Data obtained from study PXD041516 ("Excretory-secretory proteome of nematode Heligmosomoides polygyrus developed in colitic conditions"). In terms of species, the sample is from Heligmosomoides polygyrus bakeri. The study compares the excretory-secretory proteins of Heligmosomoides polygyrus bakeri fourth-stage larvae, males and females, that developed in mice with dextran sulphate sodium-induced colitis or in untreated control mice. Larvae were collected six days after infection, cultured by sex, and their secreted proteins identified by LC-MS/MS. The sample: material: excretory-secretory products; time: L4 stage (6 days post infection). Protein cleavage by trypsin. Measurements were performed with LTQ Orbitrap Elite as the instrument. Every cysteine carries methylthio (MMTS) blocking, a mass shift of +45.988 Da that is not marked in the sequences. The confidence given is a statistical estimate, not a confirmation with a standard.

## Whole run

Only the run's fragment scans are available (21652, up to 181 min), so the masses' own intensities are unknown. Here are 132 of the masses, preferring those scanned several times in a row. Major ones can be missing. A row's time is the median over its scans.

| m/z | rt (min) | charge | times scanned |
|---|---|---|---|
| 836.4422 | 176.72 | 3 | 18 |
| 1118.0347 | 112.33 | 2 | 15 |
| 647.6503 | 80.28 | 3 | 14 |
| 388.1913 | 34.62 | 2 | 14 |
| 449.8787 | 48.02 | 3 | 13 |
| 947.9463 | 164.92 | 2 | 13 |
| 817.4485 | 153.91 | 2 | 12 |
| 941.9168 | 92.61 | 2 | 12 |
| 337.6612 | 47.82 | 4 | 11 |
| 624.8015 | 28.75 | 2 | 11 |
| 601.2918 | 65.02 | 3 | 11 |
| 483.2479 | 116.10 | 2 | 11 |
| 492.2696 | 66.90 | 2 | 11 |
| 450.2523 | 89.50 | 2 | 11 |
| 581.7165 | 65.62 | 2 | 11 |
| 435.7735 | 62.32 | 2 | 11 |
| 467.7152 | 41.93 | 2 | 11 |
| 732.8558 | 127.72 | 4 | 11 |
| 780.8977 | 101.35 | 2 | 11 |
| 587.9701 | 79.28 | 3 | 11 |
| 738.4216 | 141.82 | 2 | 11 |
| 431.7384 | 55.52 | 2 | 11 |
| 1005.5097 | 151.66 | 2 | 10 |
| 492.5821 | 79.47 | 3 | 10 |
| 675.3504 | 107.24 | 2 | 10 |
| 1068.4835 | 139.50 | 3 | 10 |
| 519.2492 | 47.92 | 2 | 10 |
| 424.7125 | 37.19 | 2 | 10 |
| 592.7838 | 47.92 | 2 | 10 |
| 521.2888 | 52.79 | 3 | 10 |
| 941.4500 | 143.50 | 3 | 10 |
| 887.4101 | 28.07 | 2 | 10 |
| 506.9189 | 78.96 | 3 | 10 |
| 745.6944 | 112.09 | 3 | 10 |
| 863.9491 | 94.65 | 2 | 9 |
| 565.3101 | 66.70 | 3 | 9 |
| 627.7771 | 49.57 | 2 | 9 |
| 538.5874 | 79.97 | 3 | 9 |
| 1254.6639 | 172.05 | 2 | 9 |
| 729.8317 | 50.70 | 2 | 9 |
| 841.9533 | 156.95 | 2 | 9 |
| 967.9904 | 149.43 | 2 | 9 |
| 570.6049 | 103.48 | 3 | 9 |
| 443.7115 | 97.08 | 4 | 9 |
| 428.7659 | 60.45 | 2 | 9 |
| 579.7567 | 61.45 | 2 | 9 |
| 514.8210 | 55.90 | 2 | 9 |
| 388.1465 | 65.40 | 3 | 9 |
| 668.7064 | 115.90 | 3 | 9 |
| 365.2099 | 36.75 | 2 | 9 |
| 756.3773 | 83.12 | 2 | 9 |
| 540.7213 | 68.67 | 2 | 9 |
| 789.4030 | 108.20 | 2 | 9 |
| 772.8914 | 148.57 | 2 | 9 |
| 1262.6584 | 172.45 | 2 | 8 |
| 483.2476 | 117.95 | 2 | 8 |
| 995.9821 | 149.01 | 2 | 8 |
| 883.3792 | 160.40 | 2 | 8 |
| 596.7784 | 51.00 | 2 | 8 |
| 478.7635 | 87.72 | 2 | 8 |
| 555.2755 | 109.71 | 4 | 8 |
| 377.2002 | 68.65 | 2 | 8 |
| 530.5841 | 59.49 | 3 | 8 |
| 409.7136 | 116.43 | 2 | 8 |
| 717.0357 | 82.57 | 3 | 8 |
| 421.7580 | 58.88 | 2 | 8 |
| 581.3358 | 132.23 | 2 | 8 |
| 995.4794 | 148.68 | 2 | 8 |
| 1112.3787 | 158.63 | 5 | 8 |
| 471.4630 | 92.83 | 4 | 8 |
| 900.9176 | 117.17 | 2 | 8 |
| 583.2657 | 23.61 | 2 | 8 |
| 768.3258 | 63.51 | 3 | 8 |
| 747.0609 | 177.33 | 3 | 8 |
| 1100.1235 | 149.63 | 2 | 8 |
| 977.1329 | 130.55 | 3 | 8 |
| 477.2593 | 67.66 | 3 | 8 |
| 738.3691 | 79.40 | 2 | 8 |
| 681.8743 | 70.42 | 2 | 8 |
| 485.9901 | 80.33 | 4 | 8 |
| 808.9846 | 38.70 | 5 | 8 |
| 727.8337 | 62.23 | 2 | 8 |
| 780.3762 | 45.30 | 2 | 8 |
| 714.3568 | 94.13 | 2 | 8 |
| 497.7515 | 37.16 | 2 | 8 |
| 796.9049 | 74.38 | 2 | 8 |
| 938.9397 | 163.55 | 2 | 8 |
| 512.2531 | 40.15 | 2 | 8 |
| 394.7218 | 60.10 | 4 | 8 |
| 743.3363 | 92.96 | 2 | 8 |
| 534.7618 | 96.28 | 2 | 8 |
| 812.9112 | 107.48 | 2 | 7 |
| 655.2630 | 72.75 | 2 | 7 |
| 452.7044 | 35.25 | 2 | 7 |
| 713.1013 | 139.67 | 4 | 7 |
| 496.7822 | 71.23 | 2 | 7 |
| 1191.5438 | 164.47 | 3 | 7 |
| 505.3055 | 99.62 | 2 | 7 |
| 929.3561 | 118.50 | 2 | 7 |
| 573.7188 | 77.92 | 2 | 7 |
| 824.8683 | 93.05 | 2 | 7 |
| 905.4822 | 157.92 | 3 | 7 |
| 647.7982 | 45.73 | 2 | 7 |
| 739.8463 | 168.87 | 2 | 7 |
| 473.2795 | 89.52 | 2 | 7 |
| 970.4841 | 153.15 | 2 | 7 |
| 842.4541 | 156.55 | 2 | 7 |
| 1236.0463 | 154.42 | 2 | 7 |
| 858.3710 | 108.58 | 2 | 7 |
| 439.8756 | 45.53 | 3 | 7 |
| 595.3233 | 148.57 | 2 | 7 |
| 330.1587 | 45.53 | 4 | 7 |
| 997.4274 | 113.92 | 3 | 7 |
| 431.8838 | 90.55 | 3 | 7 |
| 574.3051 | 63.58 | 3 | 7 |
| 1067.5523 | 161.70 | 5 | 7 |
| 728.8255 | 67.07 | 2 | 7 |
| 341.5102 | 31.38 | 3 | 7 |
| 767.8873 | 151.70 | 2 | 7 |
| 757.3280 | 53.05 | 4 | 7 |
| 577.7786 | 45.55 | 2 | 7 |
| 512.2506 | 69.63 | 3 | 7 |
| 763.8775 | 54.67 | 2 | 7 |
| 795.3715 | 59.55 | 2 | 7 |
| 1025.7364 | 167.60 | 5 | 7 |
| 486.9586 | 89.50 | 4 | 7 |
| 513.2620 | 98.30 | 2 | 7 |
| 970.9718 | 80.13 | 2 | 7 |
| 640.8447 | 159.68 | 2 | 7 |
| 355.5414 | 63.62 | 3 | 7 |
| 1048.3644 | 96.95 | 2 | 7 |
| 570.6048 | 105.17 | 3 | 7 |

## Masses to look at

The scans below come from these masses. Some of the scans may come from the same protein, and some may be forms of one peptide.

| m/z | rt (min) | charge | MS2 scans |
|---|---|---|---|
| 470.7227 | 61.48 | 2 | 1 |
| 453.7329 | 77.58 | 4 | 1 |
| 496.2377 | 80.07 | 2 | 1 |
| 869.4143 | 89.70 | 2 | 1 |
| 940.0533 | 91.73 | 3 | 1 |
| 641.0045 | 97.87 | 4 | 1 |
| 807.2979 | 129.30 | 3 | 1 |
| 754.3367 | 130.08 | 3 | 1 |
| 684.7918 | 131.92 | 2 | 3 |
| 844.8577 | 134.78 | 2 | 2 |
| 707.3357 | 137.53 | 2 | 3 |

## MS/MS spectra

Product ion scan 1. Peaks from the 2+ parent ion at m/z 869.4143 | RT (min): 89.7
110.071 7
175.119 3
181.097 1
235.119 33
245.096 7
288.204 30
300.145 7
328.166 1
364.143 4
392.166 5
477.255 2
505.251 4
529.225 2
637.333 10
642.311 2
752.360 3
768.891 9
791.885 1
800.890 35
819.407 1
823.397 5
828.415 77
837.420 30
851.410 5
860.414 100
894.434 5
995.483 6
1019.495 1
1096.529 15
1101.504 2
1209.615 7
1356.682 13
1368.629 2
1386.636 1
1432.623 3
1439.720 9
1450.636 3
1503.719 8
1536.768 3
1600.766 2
Candidates, best first:
  HPM[Oxidation]FITTAADAYDLR (prob. 99%)
From: ZP domain-containing protein (HPBE_LOCUS13415, A0A3P8AGS5)
Explained peaks:
110.071 7 Imm-H
175.119 3 y1
181.097 1 ?
235.119 33 b2
245.096 7 internal PM[Oxidation]
288.204 30 y2
300.145 7 ?
328.166 1 ?
364.143 4 b3-H2O
392.166 5 internal PM[Oxidation]F
477.255 2 ?
505.251 4 internal PM[Oxidation]FI
529.225 2 b4
637.333 10 y5
642.311 2 b5
752.360 3 y6
768.891 9 y14-CH4SO^2
791.885 1 y14-H2O^2
800.890 35 y14^2
819.407 1 ?
823.397 5 y7
828.415 77 ?
837.420 30 precursor-CH4SO^2
851.410 5 ?
860.414 100 precursor-H2O^2
894.434 5 y8
995.483 6 y9
1019.495 1 ?
1096.529 15 y10
1101.504 2 b10
1209.615 7 y11
1356.682 13 y12
1368.629 2 ?
1386.636 1 b13-CH4SO
1432.623 3 b13-H2O
1439.720 9 y13-CH4SO
1450.636 3 b13
1503.719 8 y13
1536.768 3 y14-CH4SO
1600.766 2 y14

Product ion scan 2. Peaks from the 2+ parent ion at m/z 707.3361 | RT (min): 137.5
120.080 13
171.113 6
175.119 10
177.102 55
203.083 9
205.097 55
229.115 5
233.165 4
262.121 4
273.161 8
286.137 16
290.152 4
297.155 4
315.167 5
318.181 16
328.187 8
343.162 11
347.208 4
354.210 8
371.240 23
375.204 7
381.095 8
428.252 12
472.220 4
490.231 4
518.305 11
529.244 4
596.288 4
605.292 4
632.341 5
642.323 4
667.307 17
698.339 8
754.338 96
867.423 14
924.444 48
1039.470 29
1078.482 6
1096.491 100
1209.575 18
Candidates, best first:
  GFLGDGISCFPVR (prob. 99%)
From: ZP domain-containing protein (HPBE_LOCUS13415, A0A3P8AGS5)
Explained peaks:
120.080 13 Imm-F
171.113 6 internal LG
175.119 10 y1
177.102 55 a2
203.083 9 ?
205.097 55 b2
229.115 5 ?
233.165 4 ?
262.121 4 ?
273.161 8 ?
286.137 16 ?
290.152 4 ?
297.155 4 ?
315.167 5 ?
318.181 16 b3
328.187 8 ?
343.162 11 internal LGDG
347.208 4 a4
354.210 8 y3-NH3
371.240 23 y3
375.204 7 b4
381.095 8 ?
428.252 12 ?
472.220 4 b5-H2O
490.231 4 b5
518.305 11 y4
529.244 4 b6-H2O
596.288 4 y11-H2O^2
605.292 4 y11^2
632.341 5 ?
642.323 4 b7-H2O
667.307 17 y5
698.339 8 ?
754.338 96 y6
867.423 14 y7
924.444 48 y8
1039.470 29 y9
1078.482 6 y10-H2O
1096.491 100 y10
1209.575 18 y11

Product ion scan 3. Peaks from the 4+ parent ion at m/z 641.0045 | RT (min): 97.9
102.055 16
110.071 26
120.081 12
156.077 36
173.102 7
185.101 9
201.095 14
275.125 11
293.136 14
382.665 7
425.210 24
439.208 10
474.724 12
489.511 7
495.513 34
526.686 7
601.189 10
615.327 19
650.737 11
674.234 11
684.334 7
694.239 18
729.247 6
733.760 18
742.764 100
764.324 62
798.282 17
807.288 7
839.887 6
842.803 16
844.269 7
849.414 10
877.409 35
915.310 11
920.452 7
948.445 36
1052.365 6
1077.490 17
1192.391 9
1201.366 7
Candidates, best first:
  FVRPDCIAEPSVCHADATCDHH (prob. 99%)
From: ZP domain-containing protein (HPBE_LOCUS13415, A0A3P8AGS5)
Explained peaks:
102.055 16 Imm-E
110.071 26 Imm-H
120.081 12 Imm-F
156.077 36 y1
173.102 7 ?
185.101 9 ?
201.095 14 ?
275.125 11 y2-H2O
293.136 14 y2
382.665 7 b6^2
425.210 24 ?
439.208 10 b7^2
474.724 12 b8^2
489.511 7 ?
495.513 34 y13^3
526.686 7 y9^2
601.189 10 y10^2
615.327 19 b5
650.737 11 ?
674.234 11 ?
684.334 7 ?
694.239 18 y12^2
729.247 6 y6
733.760 18 y13-H2O^2
742.764 100 y13^2
764.324 62 b6
798.282 17 y14-H2O^2
807.288 7 y14^2
839.887 6 ?
842.803 16 y15^2
844.269 7 y7
849.414 10 a7
877.409 35 b7
915.310 11 y8
920.452 7 a8
948.445 36 b8
1052.365 6 y9
1077.490 17 b9
1192.391 9 ?
1201.366 7 y10

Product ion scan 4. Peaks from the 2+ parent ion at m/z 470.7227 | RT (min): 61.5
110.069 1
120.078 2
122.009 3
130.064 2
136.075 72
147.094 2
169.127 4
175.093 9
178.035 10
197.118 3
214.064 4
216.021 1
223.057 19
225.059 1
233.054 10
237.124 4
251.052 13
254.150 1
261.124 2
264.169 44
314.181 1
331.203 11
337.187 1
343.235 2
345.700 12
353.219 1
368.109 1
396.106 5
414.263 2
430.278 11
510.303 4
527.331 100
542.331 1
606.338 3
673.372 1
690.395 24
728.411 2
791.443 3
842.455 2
Candidates, best first:
  CTYPVGVR (prob. 99%)
From: ZP domain-containing protein (HPBE_LOCUS13415, A0A3P8AGS5)
Explained peaks:
110.069 1 ?
120.078 2 ?
122.009 3 a1
130.064 2 ?
136.075 72 Imm-Y
147.094 2 ?
169.127 4 ?
175.093 9 ?
178.035 10 ?
197.118 3 ?
214.064 4 ?
216.021 1 ?
223.057 19 a2
225.059 1 ?
233.054 10 ?
237.124 4 ?
251.052 13 b2
254.150 1 internal PVG
261.124 2 internal YP
264.169 44 y5^2
314.181 1 y3-NH3
331.203 11 ?
337.187 1 y6-NH3^2
343.235 2 ?
345.700 12 y6^2
353.219 1 internal PVGV
368.109 1 ?
396.106 5 b3-H2O
414.263 2 ?
430.278 11 y4
510.303 4 y5-NH3
527.331 100 y5
542.331 1 ?
606.338 3 ?
673.372 1 y6-NH3
690.395 24 y6
728.411 2 ?
791.443 3 y7
842.455 2 ?

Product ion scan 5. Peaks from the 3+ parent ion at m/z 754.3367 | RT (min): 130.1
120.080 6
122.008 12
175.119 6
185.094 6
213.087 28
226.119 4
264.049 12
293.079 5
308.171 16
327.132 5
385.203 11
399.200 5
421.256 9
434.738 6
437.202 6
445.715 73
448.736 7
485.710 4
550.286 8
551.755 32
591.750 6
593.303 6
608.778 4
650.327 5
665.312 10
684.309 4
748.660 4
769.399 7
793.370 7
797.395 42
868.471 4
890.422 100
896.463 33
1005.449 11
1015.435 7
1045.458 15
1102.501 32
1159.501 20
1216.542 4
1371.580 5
Candidates, best first:
  IGHIGDGFVCNPDPQDCIIR (prob. 99%)
From: ZP domain-containing protein (HPBE_LOCUS13415, A0A3P8AGS5)
Explained peaks:
120.080 6 Imm-F
122.008 12 ?
175.119 6 y1
185.094 6 internal PD-CO
213.087 28 internal PD
226.119 4 internal PQ
264.049 12 internal CN
293.079 5 ?
308.171 16 b3
327.132 5 internal NPD
385.203 11 ?
399.200 5 b8^2
421.256 9 b4
434.738 6 ?
437.202 6 y7-NH3^2
445.715 73 y7^2
448.736 7 b9^2
485.710 4 ?
550.286 8 y4
551.755 32 y9^2
591.750 6 ?
593.303 6 b6
608.778 4 y10^2
650.327 5 b7
665.312 10 y5
684.309 4 ?
748.660 4 precursor-NH3^3
769.399 7 a8
793.370 7 y6
797.395 42 b8
868.471 4 a9
890.422 100 y7
896.463 33 b9
1005.449 11 y8
1015.435 7 ?
1045.458 15 b10
1102.501 32 y9
1159.501 20 b11
1216.542 4 y10
1371.580 5 b13

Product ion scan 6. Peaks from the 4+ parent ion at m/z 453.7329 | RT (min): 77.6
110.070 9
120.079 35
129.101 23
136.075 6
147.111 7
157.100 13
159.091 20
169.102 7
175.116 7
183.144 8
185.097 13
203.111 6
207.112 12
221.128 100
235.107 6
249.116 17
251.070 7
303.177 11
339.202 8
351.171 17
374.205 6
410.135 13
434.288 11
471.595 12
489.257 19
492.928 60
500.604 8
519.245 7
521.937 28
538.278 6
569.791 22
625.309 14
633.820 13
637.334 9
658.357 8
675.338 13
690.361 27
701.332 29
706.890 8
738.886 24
Candidates, best first:
  TFSPLQHATKPYM[Oxidation]FK (prob. 99%)
From: ZP domain-containing protein (HPBE_LOCUS13415, A0A3P8AGS5)
Explained peaks:
110.070 9 Imm-H
120.079 35 Imm-F
129.101 23 y1-H2O
136.075 6 Imm-Y
147.111 7 y1
157.100 13 ?
159.091 20 ?
169.102 7 ?
175.116 7 ?
183.144 8 ?
185.097 13 ?
203.111 6 ?
207.112 12 internal FS-CO
221.128 100 a2
235.107 6 internal FS
249.116 17 ?
251.070 7 ?
303.177 11 ?
339.202 8 internal PLQ
351.171 17 y5^2
374.205 6 ?
410.135 13 ?
434.288 11 ?
471.595 12 ?
489.257 19 ?
492.928 60 y12^3
500.604 8 ?
519.245 7 ?
521.937 28 y13^3
538.278 6 ?
569.791 22 y9^2
625.309 14 y10-NH3^2
633.820 13 y10^2
637.334 9 y5-CH4SO
658.357 8 y11-CH4SO^2
675.338 13 ?
690.361 27 y11^2
701.332 29 y5
706.890 8 y12-CH4SO^2
738.886 24 y12^2

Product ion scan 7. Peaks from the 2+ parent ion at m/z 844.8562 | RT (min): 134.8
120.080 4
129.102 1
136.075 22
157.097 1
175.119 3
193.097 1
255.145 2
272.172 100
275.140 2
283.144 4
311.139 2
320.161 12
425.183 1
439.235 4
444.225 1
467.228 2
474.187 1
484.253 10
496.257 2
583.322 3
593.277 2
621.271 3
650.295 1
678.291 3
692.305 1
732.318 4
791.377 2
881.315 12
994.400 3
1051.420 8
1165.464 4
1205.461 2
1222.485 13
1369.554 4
Candidates, best first:
  VGYFGNGLCCVPDPR (prob. 99%)
From: ZP domain-containing protein (HPBE_LOCUS13415, A0A3P8AGS5)
Explained peaks:
120.080 4 Imm-F
129.102 1 a2
136.075 22 Imm-Y
157.097 1 b2
175.119 3 y1
193.097 1 ?
255.145 2 y2-NH3
272.172 100 y2
275.140 2 ?
283.144 4 internal YF-CO
311.139 2 internal YF
320.161 12 b3
425.183 1 internal GYFG
439.235 4 a4
444.225 1 ?
467.228 2 b4
474.187 1 ?
484.253 10 y4
496.257 2 ?
583.322 3 y5
593.277 2 ?
621.271 3 b6-NH3
650.295 1 ?
678.291 3 b7-NH3
692.305 1 ?
732.318 4 y6
791.377 2 b8-NH3
881.315 12 y7
994.400 3 y8
1051.420 8 y9
1165.464 4 y10
1205.461 2 b11
1222.485 13 y11
1369.554 4 y12

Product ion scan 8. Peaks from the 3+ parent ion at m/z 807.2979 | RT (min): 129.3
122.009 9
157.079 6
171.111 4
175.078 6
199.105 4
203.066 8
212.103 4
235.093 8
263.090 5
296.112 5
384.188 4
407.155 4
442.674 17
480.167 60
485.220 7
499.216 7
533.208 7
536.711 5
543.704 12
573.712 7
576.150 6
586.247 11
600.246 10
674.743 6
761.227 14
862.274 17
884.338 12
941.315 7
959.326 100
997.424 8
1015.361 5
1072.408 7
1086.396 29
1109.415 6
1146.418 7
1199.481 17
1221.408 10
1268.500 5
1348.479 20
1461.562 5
Candidates, best first:
  SDPNVCHSEAICLPTGQCMCK (prob. 99%)
From: ZP domain-containing protein (HPBE_LOCUS13415, A0A3P8AGS5)
Explained peaks:
122.009 9 ?
157.079 6 ?
171.111 4 ?
175.078 6 ?
199.105 4 ?
203.066 8 b2
212.103 4 internal PN
235.093 8 internal IC-CO
263.090 5 internal IC
296.112 5 y2
384.188 4 internal PTGQ
407.155 4 ?
442.674 17 ?
480.167 60 y8^2
485.220 7 ?
499.216 7 ?
533.208 7 ?
536.711 5 y9^2
543.704 12 b10^2
573.712 7 ?
576.150 6 y4
586.247 11 ?
600.246 10 b11^2
674.743 6 b12^2
761.227 14 y6
862.274 17 y7
884.338 12 ?
941.315 7 y8-H2O
959.326 100 y8
997.424 8 ?
1015.361 5 b9
1072.408 7 y9
1086.396 29 b10
1109.415 6 y19^2
1146.418 7 ?
1199.481 17 b11
1221.408 10 y10
1268.500 5 ?
1348.479 20 b12
1461.562 5 b13

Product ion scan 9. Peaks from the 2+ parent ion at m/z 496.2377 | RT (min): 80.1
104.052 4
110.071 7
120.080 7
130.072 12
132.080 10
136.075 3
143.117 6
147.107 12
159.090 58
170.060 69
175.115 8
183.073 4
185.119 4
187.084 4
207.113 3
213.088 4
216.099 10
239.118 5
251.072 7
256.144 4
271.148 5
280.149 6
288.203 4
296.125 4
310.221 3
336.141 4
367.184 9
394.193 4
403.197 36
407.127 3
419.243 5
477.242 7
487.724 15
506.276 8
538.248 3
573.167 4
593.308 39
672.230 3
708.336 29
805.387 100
Candidates, best first:
  WPDSSMIR (prob. 99%)
From: ZP domain-containing protein (HPBE_LOCUS13415, A0A3P8AGS5)
Explained peaks:
104.052 4 Imm-M
110.071 7 ?
120.080 7 ?
130.072 12 ?
132.080 10 ?
136.075 3 ?
143.117 6 ?
147.107 12 ?
159.090 58 Imm-W
170.060 69 ?
175.115 8 ?
183.073 4 ?
185.119 4 ?
187.084 4 ?
207.113 3 ?
213.088 4 internal PD
216.099 10 ?
239.118 5 ?
251.072 7 ?
256.144 4 a2
271.148 5 ?
280.149 6 ?
288.203 4 y2
296.125 4 ?
310.221 3 ?
336.141 4 ?
367.184 9 ?
394.193 4 y7-H2O^2
403.197 36 y7^2
407.127 3 ?
419.243 5 y3
477.242 7 ?
487.724 15 precursor-NH3^2
506.276 8 y4
538.248 3 ?
573.167 4 ?
593.308 39 y5
672.230 3 ?
708.336 29 y6
805.387 100 y7

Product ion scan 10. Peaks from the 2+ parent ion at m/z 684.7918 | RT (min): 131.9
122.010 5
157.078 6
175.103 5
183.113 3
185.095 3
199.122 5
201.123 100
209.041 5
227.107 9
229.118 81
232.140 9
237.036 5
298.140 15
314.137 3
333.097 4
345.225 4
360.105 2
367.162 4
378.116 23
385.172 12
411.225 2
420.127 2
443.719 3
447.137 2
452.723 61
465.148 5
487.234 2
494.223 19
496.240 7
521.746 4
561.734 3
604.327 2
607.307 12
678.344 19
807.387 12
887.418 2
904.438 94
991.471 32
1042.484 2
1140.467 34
Candidates, best first:
  DLCSPEAICIGR (prob. 99%)
From: ZP domain-containing protein (HPBE_LOCUS13415, A0A3P8AGS5)
Explained peaks:
122.010 5 ?
157.078 6 ?
175.103 5 ?
183.113 3 ?
185.095 3 ?
199.122 5 ?
201.123 100 a2
209.041 5 internal CS-CO
227.107 9 ?
229.118 81 b2
232.140 9 y2
237.036 5 internal CS
298.140 15 internal PEA
314.137 3 internal SPE
333.097 4 ?
345.225 4 y3
360.105 2 b3-H2O
367.162 4 ?
378.116 23 b3
385.172 12 internal SPEA
411.225 2 internal PEAI
420.127 2 ?
443.719 3 y8-H2O^2
447.137 2 b4-H2O
452.723 61 y8^2
465.148 5 b4
487.234 2 y9-H2O^2
494.223 19 y4
496.240 7 y9^2
521.746 4 ?
561.734 3 y10-H2O^2
604.327 2 ?
607.307 12 y5
678.344 19 y6
807.387 12 y7
887.418 2 y8-NH3
904.438 94 y8
991.471 32 y9
1042.484 2 ?
1140.467 34 y10

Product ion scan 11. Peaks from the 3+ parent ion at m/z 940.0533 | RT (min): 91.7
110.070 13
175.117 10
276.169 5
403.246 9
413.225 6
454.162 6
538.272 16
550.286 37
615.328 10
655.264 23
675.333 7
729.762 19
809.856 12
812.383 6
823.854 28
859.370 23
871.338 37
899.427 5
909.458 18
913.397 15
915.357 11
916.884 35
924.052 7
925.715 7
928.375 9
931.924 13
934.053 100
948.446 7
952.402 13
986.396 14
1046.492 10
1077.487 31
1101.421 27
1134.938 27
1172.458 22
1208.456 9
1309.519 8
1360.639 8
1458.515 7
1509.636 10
Compared with scan 3, the neutral mass is about 257.15 Da heavier. Recurring here: that scan's b5, b8 and b9. Moved by the same mass: that scan's y1 to 413.225 (y3 here), y2 to 550.286 (y4 here), y6 to 986.396 (y8 here), y7 to 1101.421 (y9 here), y8 to 1172.458 (y10 here).
Candidates, best first:
  FVRPDCIAEPSVCHADATCDHHTR (prob. 99%)
From: ZP domain-containing protein (HPBE_LOCUS13415, A0A3P8AGS5)
Explained peaks:
110.070 13 Imm-H
175.117 10 y1
276.169 5 y2
403.246 9 b3
413.225 6 y3
454.162 6 ?
538.272 16 ?
550.286 37 y4
615.328 10 b5
655.264 23 y11^2
675.333 7 ?
729.762 19 y12^2
809.856 12 ?
812.383 6 ?
823.854 28 b14^2
859.370 23 b15^2
871.338 37 y15^2
899.427 5 ?
909.458 18 ?
913.397 15 ?
915.357 11 y7
916.884 35 b16^2
924.052 7 ?
925.715 7 ?
928.375 9 ?
931.924 13 ?
934.053 100 precursor-H2O^3
948.446 7 b8
952.402 13 b17^2
986.396 14 y8
1046.492 10 ?
1077.487 31 b9
1101.421 27 y9
1134.938 27 b20^2
1172.458 22 y10
1208.456 9 y21^2
1309.519 8 y11
1360.639 8 b12
1458.515 7 y12
1509.636 10 b13

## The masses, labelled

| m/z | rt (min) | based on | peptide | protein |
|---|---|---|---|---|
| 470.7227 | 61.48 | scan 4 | CTYPVGVR | ZP domain-containing protein (A0A3P8AGS5) |
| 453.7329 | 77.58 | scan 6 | TFSPLQHATKPYM[Oxidation]FK | ZP domain-containing protein (A0A3P8AGS5) |
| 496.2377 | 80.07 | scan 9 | WPDSSMIR | ZP domain-containing protein (A0A3P8AGS5) |
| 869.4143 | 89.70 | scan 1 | HPM[Oxidation]FITTAADAYDLR | ZP domain-containing protein (A0A3P8AGS5) |
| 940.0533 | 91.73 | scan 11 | FVRPDCIAEPSVCHADATCDHHTR | ZP domain-containing protein (A0A3P8AGS5) |
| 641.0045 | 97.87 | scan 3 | FVRPDCIAEPSVCHADATCDHH | ZP domain-containing protein (A0A3P8AGS5) |
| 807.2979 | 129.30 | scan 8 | SDPNVCHSEAICLPTGQCMCK | ZP domain-containing protein (A0A3P8AGS5) |
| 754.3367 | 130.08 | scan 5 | IGHIGDGFVCNPDPQDCIIR | ZP domain-containing protein (A0A3P8AGS5) |
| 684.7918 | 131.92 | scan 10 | DLCSPEAICIGR | ZP domain-containing protein (A0A3P8AGS5) |
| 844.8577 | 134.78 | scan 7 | VGYFGNGLCCVPDPR | ZP domain-containing protein (A0A3P8AGS5) |
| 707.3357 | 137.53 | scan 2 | GFLGDGISCFPVR | ZP domain-containing protein (A0A3P8AGS5) |

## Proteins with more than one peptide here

- Scans 1, 2, 3, 4, 5, 6, 7, 8, 9, 10 and 11: 11 peptides of ZP domain-containing protein (HPBE_LOCUS13415, A0A3P8AGS5). These scans cover residues 16-39, 45-64, 66-77, 120-134, 181-193, 197-217, 349-363, 388-410 and 522-529 of its 690 residues.